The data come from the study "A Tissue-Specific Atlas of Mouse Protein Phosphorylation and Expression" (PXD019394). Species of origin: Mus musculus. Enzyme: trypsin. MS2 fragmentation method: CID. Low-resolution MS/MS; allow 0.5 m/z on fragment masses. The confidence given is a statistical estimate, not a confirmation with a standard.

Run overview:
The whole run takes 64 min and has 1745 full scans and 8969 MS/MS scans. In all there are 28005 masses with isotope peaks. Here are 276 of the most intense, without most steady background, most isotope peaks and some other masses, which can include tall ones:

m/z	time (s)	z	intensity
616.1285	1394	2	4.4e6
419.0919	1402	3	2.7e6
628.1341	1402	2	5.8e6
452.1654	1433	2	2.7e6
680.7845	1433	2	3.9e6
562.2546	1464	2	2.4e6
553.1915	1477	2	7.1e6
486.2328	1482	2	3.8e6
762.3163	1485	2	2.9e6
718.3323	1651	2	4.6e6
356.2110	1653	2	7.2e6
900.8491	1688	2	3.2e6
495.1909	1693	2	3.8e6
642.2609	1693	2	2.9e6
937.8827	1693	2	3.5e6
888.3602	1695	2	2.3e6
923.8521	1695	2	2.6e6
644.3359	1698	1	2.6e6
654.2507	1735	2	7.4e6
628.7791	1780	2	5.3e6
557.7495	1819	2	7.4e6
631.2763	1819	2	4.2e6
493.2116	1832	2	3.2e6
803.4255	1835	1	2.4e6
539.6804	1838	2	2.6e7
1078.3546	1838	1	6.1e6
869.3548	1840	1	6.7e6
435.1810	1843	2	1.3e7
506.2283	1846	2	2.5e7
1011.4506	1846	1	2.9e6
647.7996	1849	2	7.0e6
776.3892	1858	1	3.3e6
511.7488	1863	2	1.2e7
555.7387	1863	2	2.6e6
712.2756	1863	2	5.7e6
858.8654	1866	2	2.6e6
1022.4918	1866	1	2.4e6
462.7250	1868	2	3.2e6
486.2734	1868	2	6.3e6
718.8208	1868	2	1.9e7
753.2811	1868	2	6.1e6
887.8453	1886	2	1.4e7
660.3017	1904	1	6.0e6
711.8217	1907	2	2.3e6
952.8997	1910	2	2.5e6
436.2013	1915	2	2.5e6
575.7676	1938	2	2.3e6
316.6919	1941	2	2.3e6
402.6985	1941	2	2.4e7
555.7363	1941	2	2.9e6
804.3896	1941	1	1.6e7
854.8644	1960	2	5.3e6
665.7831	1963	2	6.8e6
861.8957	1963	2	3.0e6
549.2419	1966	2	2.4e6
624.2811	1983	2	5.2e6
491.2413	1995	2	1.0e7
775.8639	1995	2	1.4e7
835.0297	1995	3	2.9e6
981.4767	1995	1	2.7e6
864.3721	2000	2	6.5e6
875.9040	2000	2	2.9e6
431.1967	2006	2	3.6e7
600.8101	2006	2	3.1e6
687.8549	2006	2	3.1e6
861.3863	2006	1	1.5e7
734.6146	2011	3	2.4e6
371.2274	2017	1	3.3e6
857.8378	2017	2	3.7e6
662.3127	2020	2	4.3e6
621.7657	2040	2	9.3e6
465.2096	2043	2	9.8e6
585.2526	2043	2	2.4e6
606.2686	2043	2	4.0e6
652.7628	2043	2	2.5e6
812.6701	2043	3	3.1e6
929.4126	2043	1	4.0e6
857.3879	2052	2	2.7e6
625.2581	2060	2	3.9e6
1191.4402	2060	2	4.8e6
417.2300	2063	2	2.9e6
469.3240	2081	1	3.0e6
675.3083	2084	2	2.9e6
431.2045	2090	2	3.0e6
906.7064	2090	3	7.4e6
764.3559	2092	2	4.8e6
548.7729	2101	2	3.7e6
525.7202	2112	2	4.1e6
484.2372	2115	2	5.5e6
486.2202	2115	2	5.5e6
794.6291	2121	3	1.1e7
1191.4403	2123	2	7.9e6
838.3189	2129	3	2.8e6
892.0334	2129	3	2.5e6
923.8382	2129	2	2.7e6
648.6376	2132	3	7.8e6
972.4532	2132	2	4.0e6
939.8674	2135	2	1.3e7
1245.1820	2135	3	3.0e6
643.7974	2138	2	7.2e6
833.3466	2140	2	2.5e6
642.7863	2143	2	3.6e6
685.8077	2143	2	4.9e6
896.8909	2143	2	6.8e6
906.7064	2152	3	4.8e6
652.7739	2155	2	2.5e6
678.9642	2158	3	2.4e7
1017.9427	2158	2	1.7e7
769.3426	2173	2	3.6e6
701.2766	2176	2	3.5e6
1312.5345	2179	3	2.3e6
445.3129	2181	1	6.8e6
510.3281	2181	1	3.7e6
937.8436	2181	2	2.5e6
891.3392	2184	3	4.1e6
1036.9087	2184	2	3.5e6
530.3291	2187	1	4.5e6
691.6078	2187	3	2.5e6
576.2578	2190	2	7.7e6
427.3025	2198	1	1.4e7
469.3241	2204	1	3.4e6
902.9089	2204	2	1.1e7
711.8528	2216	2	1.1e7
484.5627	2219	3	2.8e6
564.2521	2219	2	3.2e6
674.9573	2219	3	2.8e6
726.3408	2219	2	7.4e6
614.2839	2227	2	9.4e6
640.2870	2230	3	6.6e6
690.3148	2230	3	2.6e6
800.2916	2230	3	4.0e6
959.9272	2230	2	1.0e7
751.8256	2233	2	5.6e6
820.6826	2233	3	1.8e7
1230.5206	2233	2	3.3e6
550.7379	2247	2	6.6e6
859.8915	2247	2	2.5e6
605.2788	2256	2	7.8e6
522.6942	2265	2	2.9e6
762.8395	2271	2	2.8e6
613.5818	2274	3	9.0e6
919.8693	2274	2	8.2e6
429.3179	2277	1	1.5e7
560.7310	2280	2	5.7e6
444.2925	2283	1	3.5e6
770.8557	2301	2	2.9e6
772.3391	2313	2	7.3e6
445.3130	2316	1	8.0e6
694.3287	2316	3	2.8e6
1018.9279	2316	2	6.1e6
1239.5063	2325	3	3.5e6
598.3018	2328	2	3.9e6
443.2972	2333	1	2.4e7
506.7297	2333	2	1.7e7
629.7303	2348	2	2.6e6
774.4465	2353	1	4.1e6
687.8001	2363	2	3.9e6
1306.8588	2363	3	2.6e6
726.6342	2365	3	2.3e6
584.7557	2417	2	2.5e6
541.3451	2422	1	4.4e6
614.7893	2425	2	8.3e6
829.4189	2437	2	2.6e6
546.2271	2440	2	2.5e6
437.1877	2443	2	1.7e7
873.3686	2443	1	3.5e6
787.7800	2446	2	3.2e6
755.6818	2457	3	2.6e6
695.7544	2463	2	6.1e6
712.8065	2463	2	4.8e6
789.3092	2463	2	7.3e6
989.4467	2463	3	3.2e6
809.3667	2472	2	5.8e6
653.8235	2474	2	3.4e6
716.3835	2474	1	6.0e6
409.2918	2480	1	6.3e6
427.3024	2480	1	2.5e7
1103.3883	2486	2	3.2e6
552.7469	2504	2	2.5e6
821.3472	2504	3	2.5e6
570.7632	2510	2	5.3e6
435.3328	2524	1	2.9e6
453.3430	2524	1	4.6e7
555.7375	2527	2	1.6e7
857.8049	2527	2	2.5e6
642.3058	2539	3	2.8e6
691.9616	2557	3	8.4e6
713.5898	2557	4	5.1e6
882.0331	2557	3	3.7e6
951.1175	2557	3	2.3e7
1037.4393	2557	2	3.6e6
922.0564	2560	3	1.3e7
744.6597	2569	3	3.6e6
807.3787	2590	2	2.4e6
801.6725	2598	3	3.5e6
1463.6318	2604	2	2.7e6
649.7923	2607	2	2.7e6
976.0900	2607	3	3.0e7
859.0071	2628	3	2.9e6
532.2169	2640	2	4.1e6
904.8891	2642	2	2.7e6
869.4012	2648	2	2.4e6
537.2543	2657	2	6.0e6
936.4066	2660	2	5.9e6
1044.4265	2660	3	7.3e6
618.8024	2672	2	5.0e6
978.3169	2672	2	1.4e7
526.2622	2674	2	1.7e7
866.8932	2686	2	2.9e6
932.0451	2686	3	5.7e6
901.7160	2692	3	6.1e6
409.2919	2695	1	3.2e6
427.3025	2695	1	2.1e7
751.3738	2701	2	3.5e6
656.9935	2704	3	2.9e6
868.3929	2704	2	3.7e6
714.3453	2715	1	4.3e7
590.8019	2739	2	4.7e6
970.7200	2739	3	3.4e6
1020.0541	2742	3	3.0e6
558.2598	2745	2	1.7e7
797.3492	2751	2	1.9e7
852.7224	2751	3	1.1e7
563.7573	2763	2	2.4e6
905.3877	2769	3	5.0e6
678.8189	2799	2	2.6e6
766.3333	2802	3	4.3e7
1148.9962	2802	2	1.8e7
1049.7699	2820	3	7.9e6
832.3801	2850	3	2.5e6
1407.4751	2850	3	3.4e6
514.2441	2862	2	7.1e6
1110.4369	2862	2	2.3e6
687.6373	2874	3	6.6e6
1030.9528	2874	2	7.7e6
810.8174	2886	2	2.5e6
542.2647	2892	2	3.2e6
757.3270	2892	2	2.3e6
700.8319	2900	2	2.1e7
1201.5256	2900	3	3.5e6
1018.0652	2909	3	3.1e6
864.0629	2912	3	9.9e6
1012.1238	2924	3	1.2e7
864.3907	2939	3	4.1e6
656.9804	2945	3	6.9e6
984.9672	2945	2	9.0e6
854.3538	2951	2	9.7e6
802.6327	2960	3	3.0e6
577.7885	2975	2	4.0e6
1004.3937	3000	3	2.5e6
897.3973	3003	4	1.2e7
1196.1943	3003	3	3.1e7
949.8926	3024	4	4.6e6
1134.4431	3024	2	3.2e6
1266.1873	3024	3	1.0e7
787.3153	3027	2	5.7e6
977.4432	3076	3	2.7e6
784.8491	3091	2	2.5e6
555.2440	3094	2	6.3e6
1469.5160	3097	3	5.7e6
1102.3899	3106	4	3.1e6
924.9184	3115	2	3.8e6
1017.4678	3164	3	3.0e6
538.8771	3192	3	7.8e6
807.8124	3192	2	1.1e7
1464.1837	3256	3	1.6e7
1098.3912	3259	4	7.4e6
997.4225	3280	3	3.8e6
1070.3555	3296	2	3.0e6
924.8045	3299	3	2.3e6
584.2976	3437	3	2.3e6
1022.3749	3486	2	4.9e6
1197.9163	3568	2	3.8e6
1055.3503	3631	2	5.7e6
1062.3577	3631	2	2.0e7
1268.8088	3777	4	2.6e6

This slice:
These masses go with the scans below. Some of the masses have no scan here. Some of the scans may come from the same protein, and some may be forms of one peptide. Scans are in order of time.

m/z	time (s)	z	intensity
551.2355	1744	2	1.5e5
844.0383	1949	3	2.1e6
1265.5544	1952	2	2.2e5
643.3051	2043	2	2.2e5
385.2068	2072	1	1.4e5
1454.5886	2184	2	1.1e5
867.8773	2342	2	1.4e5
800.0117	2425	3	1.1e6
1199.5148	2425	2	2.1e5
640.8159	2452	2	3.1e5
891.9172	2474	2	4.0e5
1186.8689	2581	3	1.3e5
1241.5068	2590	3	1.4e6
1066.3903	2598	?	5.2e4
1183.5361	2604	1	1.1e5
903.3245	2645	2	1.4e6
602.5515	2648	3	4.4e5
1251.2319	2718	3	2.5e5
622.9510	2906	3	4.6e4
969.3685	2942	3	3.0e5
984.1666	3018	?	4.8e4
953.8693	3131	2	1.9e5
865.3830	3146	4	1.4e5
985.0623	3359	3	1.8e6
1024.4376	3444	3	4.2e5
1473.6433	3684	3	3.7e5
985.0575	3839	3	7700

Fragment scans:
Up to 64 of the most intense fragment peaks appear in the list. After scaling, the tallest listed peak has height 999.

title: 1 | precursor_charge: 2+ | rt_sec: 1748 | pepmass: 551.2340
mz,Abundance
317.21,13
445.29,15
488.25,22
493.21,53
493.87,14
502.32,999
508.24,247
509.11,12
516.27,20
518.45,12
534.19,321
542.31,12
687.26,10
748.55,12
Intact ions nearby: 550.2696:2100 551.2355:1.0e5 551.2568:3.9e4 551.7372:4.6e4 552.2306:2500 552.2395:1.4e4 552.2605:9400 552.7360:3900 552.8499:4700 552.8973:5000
Ion assignments: p-H3PO4²⁺ = 502.32, b5-H3PO4 = 488.25, y6 = 516.27, y3 = 317.21, b8-H3PO4 = 687.26
Proposed sequence: GS[Phospho]ETMAGAAVK
Confidence: 0.80
Next best: GSET[Phospho]MAGAAVK [0.10]
The fragments leave the site open.

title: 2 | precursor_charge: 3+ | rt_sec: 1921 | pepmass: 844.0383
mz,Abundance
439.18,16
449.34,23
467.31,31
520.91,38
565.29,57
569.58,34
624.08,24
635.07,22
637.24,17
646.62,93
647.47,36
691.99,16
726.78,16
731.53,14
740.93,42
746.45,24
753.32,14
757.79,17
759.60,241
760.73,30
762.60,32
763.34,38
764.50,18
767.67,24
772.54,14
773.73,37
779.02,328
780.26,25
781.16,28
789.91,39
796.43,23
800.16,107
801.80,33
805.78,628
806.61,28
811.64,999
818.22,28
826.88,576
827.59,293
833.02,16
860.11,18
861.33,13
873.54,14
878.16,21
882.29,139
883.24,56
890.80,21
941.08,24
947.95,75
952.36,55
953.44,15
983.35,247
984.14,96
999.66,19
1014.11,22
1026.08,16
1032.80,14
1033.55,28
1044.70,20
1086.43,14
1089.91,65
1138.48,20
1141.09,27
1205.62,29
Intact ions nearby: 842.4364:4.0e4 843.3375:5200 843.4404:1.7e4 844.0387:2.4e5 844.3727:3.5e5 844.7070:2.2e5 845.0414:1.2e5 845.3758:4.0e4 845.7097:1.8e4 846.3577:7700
Ion assignments: p-H3PO4³⁺ = 811.64, y17²⁺ = 826.88, y20²⁺ = 983.35, y23³⁺ = 759.60, y18-H2O²⁺ or y18-NH3²⁺ = 882.29, y14²⁺ = 646.62, y19²⁺ = 947.95, b5 = 565.29, y10 = 952.36, b15-H3PO4²⁺ = 740.93, b15²⁺ = 789.91, y12²⁺ = 569.58, b5-H3PO4 = 467.31, y10+i = 953.44
Proposed sequence: SS[Phospho]PNVANQPPS[Phospho]PGGKGPYTSGTAAK
Confidence: 0.75
Next best: S[Phospho]SPNVANQPPS[Phospho]PGGKGPYTSGTAAK [0.15]
The fragments leave the site open.

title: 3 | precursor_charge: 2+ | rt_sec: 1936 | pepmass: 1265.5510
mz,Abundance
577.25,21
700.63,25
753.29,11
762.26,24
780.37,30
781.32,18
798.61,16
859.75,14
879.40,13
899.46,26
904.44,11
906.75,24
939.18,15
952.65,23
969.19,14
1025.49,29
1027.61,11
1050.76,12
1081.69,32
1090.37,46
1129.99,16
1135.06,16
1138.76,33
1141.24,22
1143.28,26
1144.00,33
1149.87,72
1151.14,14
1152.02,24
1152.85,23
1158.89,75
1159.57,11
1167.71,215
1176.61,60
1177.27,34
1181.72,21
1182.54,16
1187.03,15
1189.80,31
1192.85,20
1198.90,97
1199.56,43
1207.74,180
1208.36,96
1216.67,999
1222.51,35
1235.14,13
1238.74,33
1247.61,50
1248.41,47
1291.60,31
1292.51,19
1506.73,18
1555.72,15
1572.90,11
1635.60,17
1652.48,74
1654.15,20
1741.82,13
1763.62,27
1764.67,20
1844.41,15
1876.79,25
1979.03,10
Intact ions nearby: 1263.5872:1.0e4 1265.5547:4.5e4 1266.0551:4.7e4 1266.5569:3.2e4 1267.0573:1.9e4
Ion assignments: p-H3PO4²⁺ = 1216.67, y13-H2O = 1176.61, b11-NH3 = 1222.51, y23²⁺ = 1138.76, b12-H3PO4 = 1238.74, y14 = 1291.60, y19-H2O = 1876.79, y10 = 952.65, b11-H3PO4 = 1141.24, y14+i = 1292.51
Proposed sequence: S[Phospho]SPNVANQPPS[Phospho]PGGKGPYTSGTAAK
Confidence: 0.50
Next best: SS[Phospho]PNVANQPPS[Phospho]PGGKGPYTSGTAAK [0.35]
The fragments leave the site open.

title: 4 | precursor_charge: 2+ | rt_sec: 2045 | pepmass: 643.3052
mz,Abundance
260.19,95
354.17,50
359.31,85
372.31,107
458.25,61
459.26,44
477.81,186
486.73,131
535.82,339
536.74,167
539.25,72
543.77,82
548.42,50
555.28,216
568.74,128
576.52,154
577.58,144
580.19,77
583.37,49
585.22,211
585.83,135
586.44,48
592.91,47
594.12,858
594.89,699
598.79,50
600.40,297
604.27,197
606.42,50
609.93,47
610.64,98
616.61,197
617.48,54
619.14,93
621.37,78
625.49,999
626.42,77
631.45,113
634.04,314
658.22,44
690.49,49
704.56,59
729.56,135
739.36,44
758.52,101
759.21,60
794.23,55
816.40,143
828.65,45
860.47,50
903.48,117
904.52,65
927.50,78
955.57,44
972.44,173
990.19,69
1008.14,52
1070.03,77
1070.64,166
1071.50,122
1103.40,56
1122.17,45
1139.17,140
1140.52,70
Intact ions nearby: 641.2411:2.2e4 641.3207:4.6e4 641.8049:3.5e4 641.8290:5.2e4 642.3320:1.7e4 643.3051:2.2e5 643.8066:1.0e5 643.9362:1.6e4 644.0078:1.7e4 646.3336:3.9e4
Ion assignments: p-H3PO4²⁺ = 594.12, y10²⁺ = 535.82, p-H2O²⁺ = 634.04, y5 = 555.28, y10-H3PO4 = 972.44, y10 = 1070.64, y8 = 816.40, y7 = 729.56, y10-H3PO4²⁺ = 486.73, y10+i = 1071.50, y9 = 903.48, y2 = 260.19, y3 = 359.31, y11-H3PO4²⁺ = 543.77, b5-H2O = 539.25, y9+i = 904.52, y4 = 458.25, y11²⁺ = 592.91
Proposed sequence: TNS[Phospho]SSSSPVVLK
Confidence: 0.80
Next best: TNSS[Phospho]SSSPVVLK [0.20]
The fragments leave the site open.

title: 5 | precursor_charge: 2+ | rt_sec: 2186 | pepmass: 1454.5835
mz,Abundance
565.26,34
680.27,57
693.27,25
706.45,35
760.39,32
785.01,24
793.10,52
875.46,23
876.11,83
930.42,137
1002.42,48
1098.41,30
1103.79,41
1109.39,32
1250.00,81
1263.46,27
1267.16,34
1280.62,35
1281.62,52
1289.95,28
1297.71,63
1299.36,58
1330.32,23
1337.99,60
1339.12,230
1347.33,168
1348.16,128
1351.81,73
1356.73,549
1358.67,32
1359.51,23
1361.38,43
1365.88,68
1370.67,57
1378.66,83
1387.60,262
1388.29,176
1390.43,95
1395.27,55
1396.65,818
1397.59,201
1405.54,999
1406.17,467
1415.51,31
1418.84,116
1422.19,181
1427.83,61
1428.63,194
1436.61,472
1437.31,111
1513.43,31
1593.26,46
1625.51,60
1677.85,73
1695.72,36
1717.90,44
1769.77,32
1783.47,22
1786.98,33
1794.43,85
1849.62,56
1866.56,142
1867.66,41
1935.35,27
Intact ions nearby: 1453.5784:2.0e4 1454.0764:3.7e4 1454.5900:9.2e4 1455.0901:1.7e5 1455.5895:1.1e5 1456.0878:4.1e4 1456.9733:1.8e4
Ion assignments: p-H3PO4²⁺ = 1405.54, y16 = 1866.56, y8 = 930.42, b13-NH3 = 1378.66, y16+i = 1867.66, y11-NH3 = 1280.62, y15 = 1769.77, b8-H2O = 760.39, y19²⁺ = 1109.39, y13-H3PO4 = 1415.51, b9 = 875.46
Proposed sequence: VDSSTNSSPS[Phospho]PQQSESLS[Phospho]PAHTSDFR
Confidence: 0.45
Next best: VDSSTNSS[Phospho]PSPQQSESLS[Phospho]PAHTSDFR [0.25]; VDSSTNSSPS[Phospho]PQQSES[Phospho]LSPAHTSDFR [0.05]
The fragments leave the site open.

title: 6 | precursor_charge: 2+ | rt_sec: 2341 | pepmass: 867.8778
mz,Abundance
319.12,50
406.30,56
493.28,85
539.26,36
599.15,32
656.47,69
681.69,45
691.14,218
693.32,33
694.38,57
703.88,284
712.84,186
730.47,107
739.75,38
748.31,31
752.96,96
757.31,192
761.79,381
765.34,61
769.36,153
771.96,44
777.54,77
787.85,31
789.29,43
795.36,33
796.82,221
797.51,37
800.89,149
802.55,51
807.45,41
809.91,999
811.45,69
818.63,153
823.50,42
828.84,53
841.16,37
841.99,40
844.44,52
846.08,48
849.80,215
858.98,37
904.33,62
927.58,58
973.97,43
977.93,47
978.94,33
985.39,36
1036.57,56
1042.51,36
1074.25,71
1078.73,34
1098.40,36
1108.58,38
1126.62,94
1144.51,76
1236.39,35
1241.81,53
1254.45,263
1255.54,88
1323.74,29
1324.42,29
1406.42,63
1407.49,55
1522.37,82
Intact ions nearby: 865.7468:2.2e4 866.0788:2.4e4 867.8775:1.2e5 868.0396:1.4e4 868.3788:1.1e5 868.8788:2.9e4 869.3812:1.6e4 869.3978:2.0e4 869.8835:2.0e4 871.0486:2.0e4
Ion assignments: y14²⁺ = 761.79, y12 = 1254.45, y7 = 757.31, y14-H3PO4²⁺ = 712.84, p-H3PO4²⁺ = 818.63, y14-H2O²⁺ = 752.96, y12+i = 1255.54, y5 = 493.28, y14 = 1522.37, b11-H3PO4 = 1144.51, y15²⁺ = 811.45, b8-H3PO4 = 765.34, y4 = 406.30, y3 = 319.12, p-H2O²⁺ = 858.98, y10 = 1042.51, y9 = 985.39, y12-H2O = 1236.39, b6 = 693.32, y13-H3PO4 = 1323.74
Proposed sequence: IVTS[Phospho]PDGLDTYSSGDK
Confidence: 0.85
Next best: IVT[Phospho]SPDGLDTYSSGDK [0.10]
The fragments leave the site open.

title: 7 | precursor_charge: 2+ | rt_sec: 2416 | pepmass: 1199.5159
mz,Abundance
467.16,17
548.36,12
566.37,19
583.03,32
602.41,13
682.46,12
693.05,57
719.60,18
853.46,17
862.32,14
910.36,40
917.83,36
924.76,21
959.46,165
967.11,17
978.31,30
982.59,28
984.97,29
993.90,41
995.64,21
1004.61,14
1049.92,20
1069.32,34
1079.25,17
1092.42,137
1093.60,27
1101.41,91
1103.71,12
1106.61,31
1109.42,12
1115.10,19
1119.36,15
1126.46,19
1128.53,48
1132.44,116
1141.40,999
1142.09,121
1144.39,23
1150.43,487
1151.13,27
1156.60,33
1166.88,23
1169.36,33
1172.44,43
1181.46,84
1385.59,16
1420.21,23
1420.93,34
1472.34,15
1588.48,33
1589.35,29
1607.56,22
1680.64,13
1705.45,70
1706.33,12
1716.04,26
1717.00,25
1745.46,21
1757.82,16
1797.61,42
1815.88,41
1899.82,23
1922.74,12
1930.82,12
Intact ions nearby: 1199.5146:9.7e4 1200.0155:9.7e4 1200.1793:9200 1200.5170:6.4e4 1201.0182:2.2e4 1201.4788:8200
Against scan 6, this peptide measures about 663.28 Da heavier. Recurring here: scan 6's b6. Shifted by that mass: that scan's y4 to 1069.32 (y10 here), y10 to 1705.45 (y16 here).
Ion assignments: p-H3PO4²⁺ = 1150.43, y18²⁺ = 959.46, y16 = 1705.45, b6 = 693.05, b17-H2O = 1797.61, b17 = 1815.88, y19-H3PO4²⁺ = 993.90, y18-H3PO4²⁺ = 910.36, y10 = 1069.32, b15 = 1588.48, y5 = 583.03, b9 = 978.31, b15+i = 1589.35, b11-H3PO4 = 1144.39, y18-H2O = 1899.82, y16-H3PO4 = 1607.56, y16+i = 1706.33
Proposed sequence: IVTS[Phospho]PDGLDTYSSGDKVGSS[Phospho]PR
Confidence: 0.80
Next best: IVTS[Phospho]PDGLDTYSSGDKVGS[Phospho]SPR [0.20]
The fragments leave the site open.

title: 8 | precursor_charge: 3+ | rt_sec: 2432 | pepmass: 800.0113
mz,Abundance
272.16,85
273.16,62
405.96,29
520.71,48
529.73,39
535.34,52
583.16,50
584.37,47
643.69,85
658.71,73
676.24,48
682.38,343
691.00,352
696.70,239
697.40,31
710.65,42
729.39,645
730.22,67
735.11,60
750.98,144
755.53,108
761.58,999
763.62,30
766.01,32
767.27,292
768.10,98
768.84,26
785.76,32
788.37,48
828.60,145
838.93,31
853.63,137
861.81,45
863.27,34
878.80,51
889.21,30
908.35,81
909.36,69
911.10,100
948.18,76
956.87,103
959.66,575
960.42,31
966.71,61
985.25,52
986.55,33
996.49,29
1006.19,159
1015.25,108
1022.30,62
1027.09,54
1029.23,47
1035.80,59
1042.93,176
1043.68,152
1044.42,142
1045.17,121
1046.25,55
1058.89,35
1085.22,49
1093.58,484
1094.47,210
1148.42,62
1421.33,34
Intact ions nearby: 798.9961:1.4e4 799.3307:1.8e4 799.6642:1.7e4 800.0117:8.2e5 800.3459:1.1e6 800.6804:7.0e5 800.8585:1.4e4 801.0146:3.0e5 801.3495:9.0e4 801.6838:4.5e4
Ion assignments: y20³⁺ = 729.39, y18²⁺ = 959.66, y20²⁺ = 1093.58, y6 = 682.38, p-H3PO4³⁺ = 767.27, y19²⁺ = 1042.93, y20-H3PO4²⁺ = 1044.42, y16²⁺ = 853.63, b20-H3PO4²⁺ = 1015.25, y17²⁺ = 911.10, y2 = 272.16, b17²⁺ or y8-NH3 = 908.35, y10²⁺ = 535.34, y5 = 583.16, y17-H3PO4²⁺ = 861.81, y11-H3PO4²⁺ = 529.73, b8 = 863.27
Proposed sequence: IVTS[Phospho]PDGLDTYSSGDKVGSS[Phospho]PR
Confidence: 0.80
Next best: IVTS[Phospho]PDGLDTYSSGDKVGS[Phospho]SPR [0.10]
The fragments leave the site open.

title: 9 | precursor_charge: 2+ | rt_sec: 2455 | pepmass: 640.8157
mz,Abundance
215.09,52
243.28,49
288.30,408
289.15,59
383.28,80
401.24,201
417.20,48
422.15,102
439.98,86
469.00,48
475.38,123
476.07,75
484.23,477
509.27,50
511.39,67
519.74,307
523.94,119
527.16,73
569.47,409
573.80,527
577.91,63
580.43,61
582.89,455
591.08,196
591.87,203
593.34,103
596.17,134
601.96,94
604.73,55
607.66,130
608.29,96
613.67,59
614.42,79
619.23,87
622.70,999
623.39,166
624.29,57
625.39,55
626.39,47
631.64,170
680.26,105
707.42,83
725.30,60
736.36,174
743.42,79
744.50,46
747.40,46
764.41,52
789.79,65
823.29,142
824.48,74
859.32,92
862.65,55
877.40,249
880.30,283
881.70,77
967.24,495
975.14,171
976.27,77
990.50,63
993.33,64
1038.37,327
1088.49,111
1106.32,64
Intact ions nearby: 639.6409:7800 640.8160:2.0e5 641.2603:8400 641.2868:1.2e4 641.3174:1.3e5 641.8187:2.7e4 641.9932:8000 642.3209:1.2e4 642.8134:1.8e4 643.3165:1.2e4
Ion assignments: y9 = 967.24, y9²⁺ = 484.23, y5 = 569.47, y2 = 288.30, y10 = 1038.37, y10²⁺ = 519.74, y8 or b9 = 880.30, p-H3PO4²⁺ = 591.87, y3 or b4 = 401.24, y6 = 736.36, p-H2O²⁺ = 631.64, y7 = 823.29, y9-H2O²⁺ = 475.38, b11-H2O = 1088.49, b5-H2O = 439.98, b7-H3PO4 = 614.42, y7+i = 824.48, b11 = 1106.32, b10 = 993.33, y7-H3PO4 = 725.30, a2 = 215.09, b2 = 243.28
Proposed sequence: ELASGSS[Phospho]PALLR
Confidence: 0.80
Next best: ELASGS[Phospho]SPALLR [0.15]
The fragments leave the site open.

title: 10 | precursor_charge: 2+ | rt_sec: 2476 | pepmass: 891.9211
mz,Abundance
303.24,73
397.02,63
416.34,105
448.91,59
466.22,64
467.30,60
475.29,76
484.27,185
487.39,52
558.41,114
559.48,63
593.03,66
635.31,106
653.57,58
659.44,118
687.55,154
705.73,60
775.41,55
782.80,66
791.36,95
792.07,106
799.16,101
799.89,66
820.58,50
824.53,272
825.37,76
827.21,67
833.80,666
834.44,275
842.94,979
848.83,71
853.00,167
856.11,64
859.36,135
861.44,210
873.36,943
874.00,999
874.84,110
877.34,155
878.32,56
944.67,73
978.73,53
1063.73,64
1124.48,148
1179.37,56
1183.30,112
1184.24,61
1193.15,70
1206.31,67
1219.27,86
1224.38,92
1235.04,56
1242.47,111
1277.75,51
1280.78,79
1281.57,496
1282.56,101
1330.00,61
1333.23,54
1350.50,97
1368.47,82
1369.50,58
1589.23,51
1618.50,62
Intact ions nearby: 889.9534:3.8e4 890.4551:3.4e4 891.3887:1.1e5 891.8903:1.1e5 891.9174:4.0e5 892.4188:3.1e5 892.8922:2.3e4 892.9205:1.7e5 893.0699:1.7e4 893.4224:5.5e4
Ion assignments: p-H3PO4²⁺ = 842.94, y12 = 1281.57, b10-H3PO4 = 824.53, y8 = 861.44, b6-H2O = 484.27, b12 = 1124.48, y6 = 659.44, y12+i = 1282.56, y13-H2O = 1350.50, y13 = 1368.47, y4 = 475.29, b10-H3PO4+i = 825.37, b5-H2O = 397.02, y13+i = 1369.50
Proposed sequence: GQGTASPGS[Phospho]VSDLAQTVK
Confidence: 0.80
Next best: GQGTASPGSVS[Phospho]DLAQTVK [0.10]
The fragments leave the site open.

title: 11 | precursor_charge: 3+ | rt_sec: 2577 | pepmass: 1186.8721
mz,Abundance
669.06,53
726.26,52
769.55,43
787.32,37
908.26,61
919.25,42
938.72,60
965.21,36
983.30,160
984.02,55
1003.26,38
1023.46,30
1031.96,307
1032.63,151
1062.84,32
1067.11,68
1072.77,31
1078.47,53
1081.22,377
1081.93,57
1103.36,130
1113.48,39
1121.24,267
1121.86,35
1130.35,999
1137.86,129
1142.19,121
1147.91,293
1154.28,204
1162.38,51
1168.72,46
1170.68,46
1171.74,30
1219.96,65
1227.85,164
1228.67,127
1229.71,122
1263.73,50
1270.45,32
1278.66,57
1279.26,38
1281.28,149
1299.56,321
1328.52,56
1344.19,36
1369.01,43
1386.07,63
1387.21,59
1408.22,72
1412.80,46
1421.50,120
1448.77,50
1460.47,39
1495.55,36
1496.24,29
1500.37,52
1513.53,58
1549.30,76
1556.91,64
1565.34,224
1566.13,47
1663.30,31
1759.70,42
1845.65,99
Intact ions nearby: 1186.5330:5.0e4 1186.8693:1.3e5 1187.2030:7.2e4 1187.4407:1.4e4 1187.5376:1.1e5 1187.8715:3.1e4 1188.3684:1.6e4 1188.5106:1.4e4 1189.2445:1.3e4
Ion assignments: y21²⁺ = 1130.35, y21-H3PO4²⁺ or y20²⁺ = 1081.22, b14 = 1299.56, y19²⁺ = 1031.96, y21-H2O²⁺ = 1121.24, p-H3PO4³⁺ = 1154.28, y23²⁺ = 1227.85, y8-NH3 or y19-H3PO4²⁺ = 983.30, b12 = 1103.36, y27²⁺ = 1421.50, y28-H3PO4²⁺ = 1408.22, y26²⁺ = 1386.07, y24²⁺ = 1278.66, b31-H3PO4²⁺ = 1460.47, b9 = 787.32
Proposed sequence: NITTGASAASQTPVPVGPAGGC[Carbamidomethyl]ES[Phospho]PLGSKEDLNS[Phospho]K via the M+1 peak
Confidence: 0.50
Next best: NITTGASAASQTPVPVGPAGGC[Carbamidomethyl]ES[Phospho]PLGS[Phospho]KEDLNSK via the M+1 peak [0.45]; NITTGASAASQTPVPVGPAGGC[Carbamidomethyl]ESPLGS[Phospho]KEDLNS[Phospho]K via the M+1 peak [0.05]
The fragments leave the site open.

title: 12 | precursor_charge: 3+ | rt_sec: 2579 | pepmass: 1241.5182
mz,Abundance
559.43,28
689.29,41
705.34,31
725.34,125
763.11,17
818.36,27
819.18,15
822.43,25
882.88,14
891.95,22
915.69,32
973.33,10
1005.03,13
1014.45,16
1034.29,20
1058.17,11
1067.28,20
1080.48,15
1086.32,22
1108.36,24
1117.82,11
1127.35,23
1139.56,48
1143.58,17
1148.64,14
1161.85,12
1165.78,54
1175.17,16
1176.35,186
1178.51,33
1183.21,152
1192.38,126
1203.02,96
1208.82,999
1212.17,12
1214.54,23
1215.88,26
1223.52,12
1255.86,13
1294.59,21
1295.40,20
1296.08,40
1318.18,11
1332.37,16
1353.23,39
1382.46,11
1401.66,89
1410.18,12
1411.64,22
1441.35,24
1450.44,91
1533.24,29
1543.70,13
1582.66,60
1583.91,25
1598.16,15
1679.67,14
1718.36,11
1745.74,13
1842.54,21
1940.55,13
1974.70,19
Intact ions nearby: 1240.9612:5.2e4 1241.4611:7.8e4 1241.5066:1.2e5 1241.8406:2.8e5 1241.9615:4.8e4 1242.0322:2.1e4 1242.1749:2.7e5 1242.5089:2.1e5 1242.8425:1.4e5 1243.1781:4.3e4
Ion assignments: p-H3PO4³⁺ = 1208.82, b6-H3PO4 = 725.34, y27²⁺ = 1450.44, y27-H3PO4²⁺ = 1401.66, y29²⁺ = 1582.66, y24-H2O²⁺ = 1296.08, y26-H3PO4²⁺ = 1353.23, y14²⁺ = 705.34, b4 = 559.43, y16-H2O²⁺ = 818.36, b7-H3PO4 = 822.43, b19-H3PO4²⁺ = 1108.36, b11-H3PO4 = 1214.54, y17²⁺ = 891.95, b16-H3PO4 = 1842.54, b11-H2O = 1294.59, b11-H2O+i = 1295.40
Proposed sequence: [Acetyl]-MDRNPS[Phospho]PPPPTC[Carbamidomethyl]GS[Phospho]EDEEDLGGGDRIGSTVYSK
Confidence: 0.40
Next best: [Acetyl]-MDRNPS[Phospho]PPPPT[Phospho]C[Carbamidomethyl]GSEDEEDLGGGDRIGSTVYSK [0.35]; [Acetyl]-MDRNPS[Phospho]PPPPTC[Carbamidomethyl]GSEDEEDLGGGDRIGSTVYS[Phospho]K [0.05]
The fragments leave the site open.

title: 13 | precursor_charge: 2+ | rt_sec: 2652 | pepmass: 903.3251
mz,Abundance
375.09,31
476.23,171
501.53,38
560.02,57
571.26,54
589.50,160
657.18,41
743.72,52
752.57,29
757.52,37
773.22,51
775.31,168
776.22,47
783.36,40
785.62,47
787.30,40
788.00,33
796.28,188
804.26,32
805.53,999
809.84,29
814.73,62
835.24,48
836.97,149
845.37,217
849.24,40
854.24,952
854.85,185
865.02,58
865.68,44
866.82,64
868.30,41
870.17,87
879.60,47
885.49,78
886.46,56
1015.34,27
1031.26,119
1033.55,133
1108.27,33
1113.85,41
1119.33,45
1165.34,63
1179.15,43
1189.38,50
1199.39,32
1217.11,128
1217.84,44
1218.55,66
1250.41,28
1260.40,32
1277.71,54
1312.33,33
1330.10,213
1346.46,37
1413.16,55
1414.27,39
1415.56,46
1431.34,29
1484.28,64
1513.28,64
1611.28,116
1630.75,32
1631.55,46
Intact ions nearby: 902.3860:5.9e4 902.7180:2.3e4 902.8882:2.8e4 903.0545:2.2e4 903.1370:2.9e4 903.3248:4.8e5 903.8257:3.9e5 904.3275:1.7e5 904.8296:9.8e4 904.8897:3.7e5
Ion assignments: p-H3PO4²⁺ = 854.24, b10 = 1330.10, y4 = 476.23, y6 = 775.31, y5 = 589.50, y8 = 1033.55, b9 = 1217.11, b8 = 1031.26, y12 = 1611.28, b5-H3PO4 = 560.02, y5-H2O = 571.26, y10 = 1277.71, b6 = 773.22, y6+i = 776.22, b13 = 1631.55, b9-H3PO4 = 1119.33, y11-H3PO4 = 1346.46, b10-H2O = 1312.33, b9-H2O = 1199.39, y10-NH3 = 1260.40, b7-H3PO4 = 804.26, y3 = 375.09, b11 = 1431.34, y8-H2O = 1015.34
Proposed sequence: HGS[Phospho]S[Phospho]EDEEWLTAER
Confidence: 0.99
Next best: none

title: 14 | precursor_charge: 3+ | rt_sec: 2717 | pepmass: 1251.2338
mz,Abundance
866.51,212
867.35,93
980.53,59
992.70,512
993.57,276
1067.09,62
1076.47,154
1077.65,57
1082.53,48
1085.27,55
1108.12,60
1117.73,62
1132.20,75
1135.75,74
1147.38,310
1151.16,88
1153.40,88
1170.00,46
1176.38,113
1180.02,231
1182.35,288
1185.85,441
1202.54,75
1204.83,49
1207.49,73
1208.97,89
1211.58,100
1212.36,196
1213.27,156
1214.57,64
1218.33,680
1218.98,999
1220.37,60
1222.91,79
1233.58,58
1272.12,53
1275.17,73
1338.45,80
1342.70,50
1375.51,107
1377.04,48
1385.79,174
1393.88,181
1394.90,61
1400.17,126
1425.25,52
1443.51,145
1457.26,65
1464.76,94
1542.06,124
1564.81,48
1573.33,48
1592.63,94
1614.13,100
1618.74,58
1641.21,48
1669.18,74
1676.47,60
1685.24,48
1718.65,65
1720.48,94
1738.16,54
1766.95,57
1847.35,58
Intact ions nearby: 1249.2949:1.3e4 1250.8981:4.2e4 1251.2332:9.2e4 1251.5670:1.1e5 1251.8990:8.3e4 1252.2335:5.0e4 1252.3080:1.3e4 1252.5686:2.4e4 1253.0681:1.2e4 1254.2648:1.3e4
Ion assignments: p-H3PO4³⁺ = 1218.33, y17²⁺ = 992.70, y7 = 866.51, b21-H2O²⁺ or b21-NH3²⁺ = 1212.36, y9 or y18²⁺ = 1076.47, b25²⁺ = 1443.51, y26²⁺ or b27²⁺ = 1542.06, y27²⁺ = 1592.63, y7+i = 867.35, b23²⁺ = 1338.45, b11 = 1214.57, y21-H3PO4²⁺ = 1220.37, y20²⁺ = 1204.83, y29²⁺ = 1685.24
Proposed sequence: ITS[Phospho]VSTGNLC[Carbamidomethyl]TEEQS[Phospho]PPPRPEAYPIPTQTYTR via the M+1 peak
Confidence: 0.25
Next best: IT[Phospho]SVSTGNLC[Carbamidomethyl]TEEQS[Phospho]PPPRPEAYPIPTQ[Deamidated]TYTR [0.10]; IT[Phospho]SVSTGNLC[Carbamidomethyl]TEEQS[Phospho]PPPRPEAYPIPTQTYTR via the M+1 peak [0.10]; ITSVS[Phospho]TGNLC[Carbamidomethyl]TEEQS[Phospho]PPPRPEAYPIPTQTYTR via the M+1 peak [0.10]

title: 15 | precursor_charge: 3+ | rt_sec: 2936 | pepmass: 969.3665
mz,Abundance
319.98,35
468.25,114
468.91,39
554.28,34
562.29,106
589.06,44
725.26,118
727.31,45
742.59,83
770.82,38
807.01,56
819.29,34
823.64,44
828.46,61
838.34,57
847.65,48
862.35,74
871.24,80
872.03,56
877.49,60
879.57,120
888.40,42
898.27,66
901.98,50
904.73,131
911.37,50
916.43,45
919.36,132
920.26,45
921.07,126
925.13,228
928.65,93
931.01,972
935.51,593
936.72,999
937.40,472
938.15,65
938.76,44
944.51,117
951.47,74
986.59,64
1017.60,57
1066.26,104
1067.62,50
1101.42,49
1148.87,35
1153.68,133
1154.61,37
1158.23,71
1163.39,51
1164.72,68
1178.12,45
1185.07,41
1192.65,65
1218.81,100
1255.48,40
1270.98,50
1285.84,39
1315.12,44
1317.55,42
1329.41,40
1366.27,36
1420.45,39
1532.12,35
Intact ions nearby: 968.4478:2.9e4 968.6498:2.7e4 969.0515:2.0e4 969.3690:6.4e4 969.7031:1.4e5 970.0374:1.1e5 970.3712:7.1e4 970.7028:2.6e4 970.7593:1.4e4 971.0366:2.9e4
Ion assignments: p-H3PO4³⁺ = 936.72, y7 = 935.51, y9 = 1153.68, b16²⁺ = 921.07, y5 = 725.26, y7²⁺ = 468.25, y4 = 562.29, y8 = 1066.26, y12²⁺ = 742.59, y14²⁺ = 871.24, y19²⁺ = 1158.23, y20-H3PO4²⁺ = 1192.65, b15-H3PO4²⁺ = 828.46, b15²⁺ = 877.49, y16²⁺ = 1017.60, y6 = 838.34, y13²⁺ = 807.01, b13-H3PO4²⁺ = 727.31, b23-H3PO4²⁺ = 1317.55, b14-H3PO4²⁺ = 770.82, y9+i = 1154.61
Proposed sequence: YSSSS[Phospho]GGS[Phospho]YEEEKSDSMPLYSNWR
Confidence: 0.20
Next best: YSS[Phospho]SSGGS[Phospho]YEEEKSDSMPLYSNWR [0.15]; YS[Phospho]SSSGGS[Phospho]YEEEKSDSMPLYSNWR [0.15]; YSSS[Phospho]SGGS[Phospho]YEEEKSDSMPLYSNWR [0.10]
The fragments leave the site open.

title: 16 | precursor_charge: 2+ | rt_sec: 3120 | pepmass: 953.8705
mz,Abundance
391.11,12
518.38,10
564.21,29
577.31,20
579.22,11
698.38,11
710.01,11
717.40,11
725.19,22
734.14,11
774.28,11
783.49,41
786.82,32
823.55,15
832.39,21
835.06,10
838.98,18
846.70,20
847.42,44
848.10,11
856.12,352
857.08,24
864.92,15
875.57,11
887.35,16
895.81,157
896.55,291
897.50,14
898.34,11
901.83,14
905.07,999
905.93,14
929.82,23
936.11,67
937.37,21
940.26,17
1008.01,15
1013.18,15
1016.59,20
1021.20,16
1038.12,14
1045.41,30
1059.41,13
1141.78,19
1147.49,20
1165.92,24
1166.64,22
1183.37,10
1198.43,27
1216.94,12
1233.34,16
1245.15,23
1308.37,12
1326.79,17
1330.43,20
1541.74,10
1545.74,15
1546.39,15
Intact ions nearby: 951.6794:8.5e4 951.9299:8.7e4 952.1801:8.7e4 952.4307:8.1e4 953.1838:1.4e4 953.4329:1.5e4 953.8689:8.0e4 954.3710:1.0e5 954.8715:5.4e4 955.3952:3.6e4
Ion assignments: p-H3PO4²⁺ = 905.07, y14²⁺ = 896.55, y13-H3PO4²⁺ = 783.49, b8-H2O = 1045.41, y5 = 564.21, b4 = 577.31, y9 = 1016.59
Proposed sequence: NEFWFS[Phospho]DGS[Phospho]LSDKSK
Confidence: 0.65
Next best: NEFWFS[Phospho]DGSLS[Phospho]DKSK [0.15]; NEFWFS[Phospho]DGSLSDKS[Phospho]K [0.15]
The fragments leave the site open.

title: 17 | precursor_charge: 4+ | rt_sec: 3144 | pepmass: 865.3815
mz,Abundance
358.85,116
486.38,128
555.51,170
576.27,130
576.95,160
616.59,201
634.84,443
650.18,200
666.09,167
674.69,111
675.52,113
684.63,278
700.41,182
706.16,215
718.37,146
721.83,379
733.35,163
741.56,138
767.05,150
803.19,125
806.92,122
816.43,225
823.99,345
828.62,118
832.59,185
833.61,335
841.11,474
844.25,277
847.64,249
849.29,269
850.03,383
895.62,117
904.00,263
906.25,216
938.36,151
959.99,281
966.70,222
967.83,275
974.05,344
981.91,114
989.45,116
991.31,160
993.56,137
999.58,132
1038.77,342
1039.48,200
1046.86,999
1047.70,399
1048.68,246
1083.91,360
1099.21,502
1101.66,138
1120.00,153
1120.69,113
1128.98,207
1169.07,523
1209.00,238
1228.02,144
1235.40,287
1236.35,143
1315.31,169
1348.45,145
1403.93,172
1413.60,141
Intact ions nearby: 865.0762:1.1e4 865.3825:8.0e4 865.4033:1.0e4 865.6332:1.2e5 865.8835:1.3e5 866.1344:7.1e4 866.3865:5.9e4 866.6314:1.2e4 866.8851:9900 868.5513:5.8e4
Ion assignments: y19²⁺ = 1046.86, b21-H2O²⁺ = 1169.07, p-H3PO4⁴⁺ = 841.11, b15²⁺ = 850.03, b13-H3PO4²⁺ = 721.83, b22²⁺ or b23-H3PO4²⁺ = 1235.40, y17²⁺ = 959.99, b21-H3PO4²⁺ = 1128.98, b11-H2O or b24²⁺ = 1348.45, y8 = 989.45, b20²⁺ = 1120.69
Proposed sequence: RC[Carbamidomethyl]S[Phospho]VTSVES[Phospho]TVSSGTQTAIQDDPEQFEVIK
Confidence: 0.10
Next best: RC[Carbamidomethyl]SVTS[Phospho]VES[Phospho]TVSSGTQTAIQDDPEQFEVIK [0.10]; RC[Carbamidomethyl]S[Phospho]VTS[Phospho]VESTVSSGTQTAIQDDPEQFEVIK [0.10]; RC[Carbamidomethyl]SVT[Phospho]SVES[Phospho]TVSSGTQTAIQDDPEQFEVIK [0.05]
The fragments leave the site open.

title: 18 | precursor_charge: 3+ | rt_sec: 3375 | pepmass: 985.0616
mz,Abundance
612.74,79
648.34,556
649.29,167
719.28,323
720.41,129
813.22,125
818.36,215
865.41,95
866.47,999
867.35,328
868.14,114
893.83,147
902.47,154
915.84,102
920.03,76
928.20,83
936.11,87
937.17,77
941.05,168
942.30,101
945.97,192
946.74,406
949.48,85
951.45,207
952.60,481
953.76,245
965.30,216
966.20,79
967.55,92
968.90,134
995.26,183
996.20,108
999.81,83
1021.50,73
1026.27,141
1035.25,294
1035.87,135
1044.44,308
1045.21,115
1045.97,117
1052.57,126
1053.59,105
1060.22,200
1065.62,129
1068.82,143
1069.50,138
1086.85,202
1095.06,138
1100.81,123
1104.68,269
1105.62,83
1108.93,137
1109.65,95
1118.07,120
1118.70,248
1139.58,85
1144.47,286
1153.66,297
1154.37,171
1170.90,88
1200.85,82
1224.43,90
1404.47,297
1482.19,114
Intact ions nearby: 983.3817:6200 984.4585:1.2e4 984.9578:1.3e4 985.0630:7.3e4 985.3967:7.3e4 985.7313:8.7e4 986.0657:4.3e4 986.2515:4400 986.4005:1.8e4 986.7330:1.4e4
Ion assignments: y8 = 866.47, y6 = 648.34, p-H3PO4³⁺ = 952.60, y8+i = 867.35, y7 = 719.28, b18²⁺ = 1044.44, b20²⁺ = 1153.66, b25²⁺ = 1404.47, b20-H2O²⁺ or b10-H3PO4 = 1144.47, b20-H3PO4²⁺ = 1104.68, y9 = 965.30, b16²⁺ = 951.45, b17-H3PO4²⁺ = 945.97, b18-H3PO4²⁺ or b17²⁺ = 995.26, y6+i = 649.29, b16-H3PO4²⁺ = 902.47, b19-H3PO4²⁺ = 1068.82, y20²⁺ = 1095.06, b19-H2O²⁺ = 1108.93, y7+i = 720.41, y10 = 1052.57, b19²⁺ = 1118.07, y10+i = 1053.59, b15²⁺ = 915.84, b14²⁺ = 865.41, y12 or b10-H2O = 1224.43, y9+i = 966.20
Proposed sequence: S[Phospho]EDDS[Phospho]AKFDSNEEDTASVFAPSFGLK
Confidence: 0.40
Next best: SEDDS[Phospho]AKFDS[Phospho]NEEDTASVFAPSFGLK [0.35]; S[Phospho]EDDSAKFDS[Phospho]NEEDTASVFAPSFGLK [0.15]
The fragments leave the site open.

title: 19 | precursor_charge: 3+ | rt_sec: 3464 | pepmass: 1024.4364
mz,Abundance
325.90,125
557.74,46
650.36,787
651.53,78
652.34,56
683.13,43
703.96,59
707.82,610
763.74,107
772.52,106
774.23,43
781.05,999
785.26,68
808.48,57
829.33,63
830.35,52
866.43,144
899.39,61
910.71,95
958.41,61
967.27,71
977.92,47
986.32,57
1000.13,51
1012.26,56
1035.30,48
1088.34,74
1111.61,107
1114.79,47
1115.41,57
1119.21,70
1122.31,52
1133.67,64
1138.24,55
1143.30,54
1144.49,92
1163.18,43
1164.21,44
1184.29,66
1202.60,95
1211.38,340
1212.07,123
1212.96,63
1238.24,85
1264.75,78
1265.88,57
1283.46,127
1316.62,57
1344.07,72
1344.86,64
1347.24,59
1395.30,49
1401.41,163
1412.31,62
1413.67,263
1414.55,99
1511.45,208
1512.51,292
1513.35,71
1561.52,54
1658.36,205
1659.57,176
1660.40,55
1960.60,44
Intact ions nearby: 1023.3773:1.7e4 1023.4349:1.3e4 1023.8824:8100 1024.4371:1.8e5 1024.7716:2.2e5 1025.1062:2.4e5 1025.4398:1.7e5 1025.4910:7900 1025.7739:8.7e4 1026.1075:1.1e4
Ion assignments: y14²⁺ = 781.05, y6 = 650.36, y13²⁺ = 707.82, b20²⁺ = 1211.38, y13 = 1413.67, b12 = 1511.45, y8 = 866.43, b10 = 1283.46, y6²⁺ = 325.90, y13+i = 1414.55, b20-H2O²⁺ = 1202.60, y6+i = 651.53, y22²⁺ = 1264.75, b23²⁺ = 1344.07, b9 = 1184.29, b14-H3PO4²⁺ = 829.33, y12 = 1316.62, y10²⁺ = 557.74
Proposed sequence: KTS[Phospho]FDQDS[Phospho]DVDIFPSDFTSEPPALPR
Confidence: 0.45
Next best: KT[Phospho]SFDQDS[Phospho]DVDIFPSDFTSEPPALPR [0.25]; KT[Phospho]S[Phospho]FDQDSDVDIFPSDFTSEPPALPR [0.20]
The fragments leave the site open.

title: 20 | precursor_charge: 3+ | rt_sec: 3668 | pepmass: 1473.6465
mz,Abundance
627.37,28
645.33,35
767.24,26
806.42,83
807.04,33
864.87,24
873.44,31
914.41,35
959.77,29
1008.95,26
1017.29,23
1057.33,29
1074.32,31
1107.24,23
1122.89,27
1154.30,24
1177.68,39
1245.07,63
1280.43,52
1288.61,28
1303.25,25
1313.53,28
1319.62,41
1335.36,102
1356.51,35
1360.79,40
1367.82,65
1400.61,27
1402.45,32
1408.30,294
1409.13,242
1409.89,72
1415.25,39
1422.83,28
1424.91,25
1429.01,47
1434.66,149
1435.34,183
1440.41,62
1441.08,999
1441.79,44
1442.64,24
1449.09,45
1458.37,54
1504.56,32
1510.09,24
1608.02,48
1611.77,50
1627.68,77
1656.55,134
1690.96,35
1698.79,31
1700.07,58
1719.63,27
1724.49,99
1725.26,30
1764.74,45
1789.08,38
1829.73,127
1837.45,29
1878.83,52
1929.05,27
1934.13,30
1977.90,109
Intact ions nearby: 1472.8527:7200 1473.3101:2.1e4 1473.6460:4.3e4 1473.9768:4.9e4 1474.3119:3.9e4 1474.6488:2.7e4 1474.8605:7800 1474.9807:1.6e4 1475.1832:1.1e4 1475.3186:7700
Ion assignments: p-H3PO4³⁺ = 1441.08, y30²⁺ = 1656.55, y33²⁺ = 1829.73, y37-H3PO4³⁺ = 1335.36, y32-H3PO4²⁺ = 1724.49, y14²⁺ = 806.42, y29²⁺ = 1627.68, y26²⁺ = 1458.37, y14 = 1611.77, y8 = 914.41, b6-H2O = 645.33, b8 = 873.44
Proposed sequence: TSEFPTPLFSGPLEPVAC[Carbamidomethyl]GSVIS[Phospho]EGS[Phospho]PLTEQEESSPSHDR via the M+1 peak
Confidence: 0.50
Next best: TSEFPTPLFSGPLEPVAC[Carbamidomethyl]GSVISEGS[Phospho]PLTEQEESS[Phospho]PSHDR via the M+1 peak [0.05]; TSEFPTPLFSGPLEPVAC[Carbamidomethyl]GS[Phospho]VISEGS[Phospho]PLTEQEESSPSHDR via the M+1 peak [0.05]
The fragments leave the site open.

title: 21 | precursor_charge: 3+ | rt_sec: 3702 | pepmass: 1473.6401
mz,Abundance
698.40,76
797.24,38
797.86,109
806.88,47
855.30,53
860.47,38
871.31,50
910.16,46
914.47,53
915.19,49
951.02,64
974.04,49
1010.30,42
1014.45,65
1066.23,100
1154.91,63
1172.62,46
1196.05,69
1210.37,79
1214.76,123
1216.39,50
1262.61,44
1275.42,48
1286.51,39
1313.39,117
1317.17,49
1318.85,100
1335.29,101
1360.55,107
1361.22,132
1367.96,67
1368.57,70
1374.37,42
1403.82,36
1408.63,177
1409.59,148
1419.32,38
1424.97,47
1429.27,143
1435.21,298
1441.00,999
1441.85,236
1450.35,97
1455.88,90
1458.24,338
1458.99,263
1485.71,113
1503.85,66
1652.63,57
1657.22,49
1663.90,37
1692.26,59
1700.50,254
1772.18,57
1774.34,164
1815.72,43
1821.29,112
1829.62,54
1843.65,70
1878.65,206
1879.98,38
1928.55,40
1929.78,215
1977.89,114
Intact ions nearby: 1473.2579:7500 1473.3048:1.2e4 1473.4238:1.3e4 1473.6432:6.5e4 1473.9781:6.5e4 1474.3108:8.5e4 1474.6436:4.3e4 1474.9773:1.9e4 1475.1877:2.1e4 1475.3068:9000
Ion assignments: p-H3PO4³⁺ = 1441.00, y26²⁺ = 1458.24, y34²⁺ = 1878.65, b14-H2O = 1485.71, y13²⁺ or y14-H3PO4²⁺ = 797.86, y37-H3PO4³⁺ = 1335.29, y36³⁺ = 1318.85, b14 = 1503.85, y17-H3PO4²⁺ = 974.04, y20²⁺ = 1172.62, y36-H3PO4²⁺ = 1928.55, y35-H3PO4²⁺ = 1879.98, b32-H3PO4²⁺ = 1663.90, b27-H2O²⁺ = 1403.82
Proposed sequence: TSEFPTPLFSGPLEPVAC[Carbamidomethyl]GSVISEGS[Phospho]PLTEQEESS[Phospho]PSHDR via the M+1 peak
Confidence: 0.20
Next best: TSEFPTPLFSGPLEPVAC[Carbamidomethyl]GSVISEGS[Phospho]PLT[Phospho]EQEESSPSHDR via the M+1 peak [0.15]; TSEFPTPLFSGPLEPVAC[Carbamidomethyl]GSVISEGS[Phospho]PLTEQEES[Phospho]SPSHDR via the M+1 peak [0.15]; TSEFPTPLFSGPLEPVAC[Carbamidomethyl]GSVIS[Phospho]EGS[Phospho]PLTEQEESSPSHDR via the M+1 peak [0.10]
The fragments leave the site open.

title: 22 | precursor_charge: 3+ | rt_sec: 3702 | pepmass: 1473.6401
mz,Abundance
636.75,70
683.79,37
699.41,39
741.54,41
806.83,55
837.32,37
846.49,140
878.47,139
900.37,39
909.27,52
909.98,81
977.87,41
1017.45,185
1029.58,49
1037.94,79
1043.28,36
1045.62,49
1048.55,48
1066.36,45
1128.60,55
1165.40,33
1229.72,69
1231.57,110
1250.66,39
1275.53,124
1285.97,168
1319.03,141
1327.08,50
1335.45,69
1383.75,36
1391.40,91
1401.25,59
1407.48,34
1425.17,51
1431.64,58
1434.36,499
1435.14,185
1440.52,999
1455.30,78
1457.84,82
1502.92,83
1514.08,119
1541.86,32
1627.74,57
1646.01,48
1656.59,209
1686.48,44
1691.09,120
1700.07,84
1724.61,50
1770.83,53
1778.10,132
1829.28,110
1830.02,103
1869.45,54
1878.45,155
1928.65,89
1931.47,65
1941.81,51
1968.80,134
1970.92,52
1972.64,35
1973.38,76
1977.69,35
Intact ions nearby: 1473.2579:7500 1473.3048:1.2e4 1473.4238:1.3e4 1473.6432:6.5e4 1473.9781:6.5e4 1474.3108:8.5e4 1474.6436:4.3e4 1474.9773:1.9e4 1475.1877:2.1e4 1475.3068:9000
Ion assignments: p-H3PO4³⁺ = 1440.52, y30²⁺ = 1656.59, y18-H3PO4²⁺ = 1017.45, y34²⁺ = 1878.45, y36³⁺ = 1319.03, y14²⁺ = 846.49, y36-H2O²⁺ or y36-NH3²⁺ = 1968.80, y23-H3PO4²⁺ = 1275.53, y31-H2O²⁺ or y31-NH3²⁺ = 1691.09, y27-NH3²⁺ or y27-H2O²⁺ = 1514.08, y34-H3PO4²⁺ = 1829.28, y33²⁺ = 1830.02, y36-H3PO4²⁺ or y35²⁺ = 1928.65, y31²⁺ or b16 = 1700.07, y26²⁺ = 1457.84, b20²⁺ = 1037.94, y29²⁺ = 1627.74, y34-H2O²⁺ = 1869.45, b17 = 1770.83, y18²⁺ = 1066.36, y12-H3PO4 = 1383.75, y36²⁺ = 1977.69
Proposed sequence: TSEFPTPLFSGPLEPVAC[Carbamidomethyl]GSVISEGS[Phospho]PLTEQEESS[Phospho]PSHDR via the M+1 peak
Confidence: 0.40
Next best: TSEFPTPLFSGPLEPVAC[Carbamidomethyl]GSVISEGS[Phospho]PLTEQEES[Phospho]SPSHDR via the M+1 peak [0.10]; TSEFPTPLFSGPLEPVAC[Carbamidomethyl]GSVISEGS[Phospho]PLTEQEESSPS[Phospho]HDR via the M+1 peak [0.10]; TSEFPTPLFSGPLEPVAC[Carbamidomethyl]GSVIS[Phospho]EGSPLTEQEESS[Phospho]PSHDR via the M+1 peak [0.05]
The fragments leave the site open.

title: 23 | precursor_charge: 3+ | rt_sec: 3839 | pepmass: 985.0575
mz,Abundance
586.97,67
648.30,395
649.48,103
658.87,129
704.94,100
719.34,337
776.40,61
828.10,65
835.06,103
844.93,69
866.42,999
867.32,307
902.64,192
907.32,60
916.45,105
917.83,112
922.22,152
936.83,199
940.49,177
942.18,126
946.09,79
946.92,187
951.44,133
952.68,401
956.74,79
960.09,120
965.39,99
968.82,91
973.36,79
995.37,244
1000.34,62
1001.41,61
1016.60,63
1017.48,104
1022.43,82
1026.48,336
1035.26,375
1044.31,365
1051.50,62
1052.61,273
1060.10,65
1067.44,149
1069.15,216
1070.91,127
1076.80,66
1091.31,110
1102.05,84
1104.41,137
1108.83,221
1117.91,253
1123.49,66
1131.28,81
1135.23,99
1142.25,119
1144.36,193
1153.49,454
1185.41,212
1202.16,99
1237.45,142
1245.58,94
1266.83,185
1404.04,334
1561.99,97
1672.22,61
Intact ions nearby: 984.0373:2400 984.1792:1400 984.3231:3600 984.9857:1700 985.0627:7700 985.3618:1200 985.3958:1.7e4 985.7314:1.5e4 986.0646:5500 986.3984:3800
Ion assignments: y8 = 866.42, b20²⁺ = 1153.49, p-H3PO4³⁺ = 952.68, y6 = 648.30, b18-H2O²⁺ = 1035.26, b18²⁺ = 1044.31, y7 = 719.34, b25²⁺ = 1404.04, y8+i = 867.32, y10 = 1052.61, b19²⁺ = 1117.91, b19-H2O²⁺ = 1108.83, b19-H3PO4²⁺ = 1069.15, b10-H3PO4 or b20-H2O²⁺ = 1144.36, b16-H3PO4²⁺ = 902.64, b20-H3PO4²⁺ = 1104.41, b16²⁺ = 951.44, y19²⁺ = 1070.91, b8-H2O or b16-H2O²⁺ = 942.18, b8 = 960.09, y6+i = 649.48, y20²⁺ = 1135.23, b21²⁺ = 1202.16, y9 = 965.39, b22²⁺ = 1245.58, b17-H3PO4²⁺ = 946.09, b6-H3PO4 = 586.97, y11 = 1123.49
Proposed sequence: SEDDS[Phospho]AKFDS[Phospho]NEEDTASVFAPSFGLK
Confidence: 0.30
Next best: S[Phospho]EDDSAKFDS[Phospho]NEEDTASVFAPSFGLK [0.25]; S[Phospho]EDDSAKFDSNEEDT[Phospho]ASVFAPSFGLK [0.15]; SEDDS[Phospho]AKFDSNEEDT[Phospho]ASVFAPSFGLK [0.15]
The fragments leave the site open.

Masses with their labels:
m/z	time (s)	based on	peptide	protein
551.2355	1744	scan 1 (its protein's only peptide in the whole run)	GS[Phospho]ETMAGAAVK (site uncertain)	Naxe (rests on one peptide)
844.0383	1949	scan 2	SS[Phospho]PNVANQPPS[Phospho]PGGKGPYTSGTAAK (site uncertain)	Afdn
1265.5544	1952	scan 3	S[Phospho]SPNVANQPPS[Phospho]PGGKGPYTSGTAAK (site uncertain)	Afdn
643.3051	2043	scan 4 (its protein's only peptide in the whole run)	TNS[Phospho]SSSSPVVLK (site uncertain)	Emsy (rests on one peptide)
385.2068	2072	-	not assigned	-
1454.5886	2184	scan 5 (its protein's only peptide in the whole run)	VDSSTNSSPS[Phospho]PQQSESLS[Phospho]PAHTSDFR (only a guess)	Bcl7b, if the peptide is right (rests on one peptide)
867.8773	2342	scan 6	IVTS[Phospho]PDGLDTYSSGDK (site uncertain)	Ccdc138
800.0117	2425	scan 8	IVTS[Phospho]PDGLDTYSSGDKVGSS[Phospho]PR (site uncertain)	Ccdc138
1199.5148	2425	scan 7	IVTS[Phospho]PDGLDTYSSGDKVGSS[Phospho]PR (site uncertain)	Ccdc138
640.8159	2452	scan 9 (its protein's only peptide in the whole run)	ELASGSS[Phospho]PALLR (site uncertain)	Mapkbp1 (rests on one peptide)
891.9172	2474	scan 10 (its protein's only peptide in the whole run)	GQGTASPGS[Phospho]VSDLAQTVK (site uncertain)	Adcy9 (rests on one peptide)
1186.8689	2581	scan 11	NITTGASAASQTPVPVGPAGGC[Carbamidomethyl]ES[Phospho]PLGSKEDLNS[Phospho]K via the M+1 peak (site uncertain)	Sipa1l2
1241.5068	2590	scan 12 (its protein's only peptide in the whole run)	[Acetyl]-MDRNPS[Phospho]PPPPTC[Carbamidomethyl]GS[Phospho]EDEEDLGGGDRIGSTVYSK (only a guess)	Saal1, if the peptide is right (rests on one peptide)
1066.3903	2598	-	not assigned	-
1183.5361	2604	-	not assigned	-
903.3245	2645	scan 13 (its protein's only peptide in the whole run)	HGS[Phospho]S[Phospho]EDEEWLTAER	Usp9x (rests on one peptide)
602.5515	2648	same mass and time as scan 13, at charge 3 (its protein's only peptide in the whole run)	HGS[Phospho]S[Phospho]EDEEWLTAER	Usp9x (rests on one peptide)
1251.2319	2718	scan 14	ITS[Phospho]VSTGNLC[Carbamidomethyl]TEEQS[Phospho]PPPRPEAYPIPTQTYTR via the M+1 peak (only a guess)	Afdn, if the peptide is right
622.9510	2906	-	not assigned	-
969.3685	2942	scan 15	YSSSS[Phospho]GGS[Phospho]YEEEKSDSMPLYSNWR (only a guess)	Fryl, if the peptide is right
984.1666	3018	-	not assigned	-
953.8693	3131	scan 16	NEFWFS[Phospho]DGS[Phospho]LSDKSK (site uncertain)	Sipa1l2
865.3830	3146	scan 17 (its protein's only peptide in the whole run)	RC[Carbamidomethyl]S[Phospho]VTSVES[Phospho]TVSSGTQTAIQDDPEQFEVIK (only a guess)	Arfgef2, if the peptide is right (rests on one peptide)
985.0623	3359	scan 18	S[Phospho]EDDS[Phospho]AKFDSNEEDTASVFAPSFGLK (site uncertain)	Top2b
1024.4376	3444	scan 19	KTS[Phospho]FDQDS[Phospho]DVDIFPSDFTSEPPALPR (site uncertain)	Top2b
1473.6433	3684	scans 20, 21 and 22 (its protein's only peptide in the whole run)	TSEFPTPLFSGPLEPVAC[Carbamidomethyl]GSVIS[Phospho]EGS[Phospho]PLTEQEESSPSHDR via the M+1 peak (uncertain)	Srpk2, if the peptide is right (rests on one peptide)
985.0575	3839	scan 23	SEDDS[Phospho]AKFDS[Phospho]NEEDTASVFAPSFGLK (site uncertain)	Top2b

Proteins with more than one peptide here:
- Scans 6, 7 and 8: 2 peptides of Coiled-coil domain-containing protein 138 (Ccdc138, Q0VF22). These scans cover residues 61-82 of its 680 residues.
- Scans 11 and 16: 2 peptides of Signal-induced proliferation-associated 1-like protein 2 (Sipa1l2, Q80TE4). These scans cover residues 357-391 and 1544-1558 of its 1722 residues.
- Scans 18, 19 and 23: 2 peptides of DNA topoisomerase 2-beta (Top2b, Q64511). These scans cover residues 1444-1469 and 1561-1586 of its 1612 residues.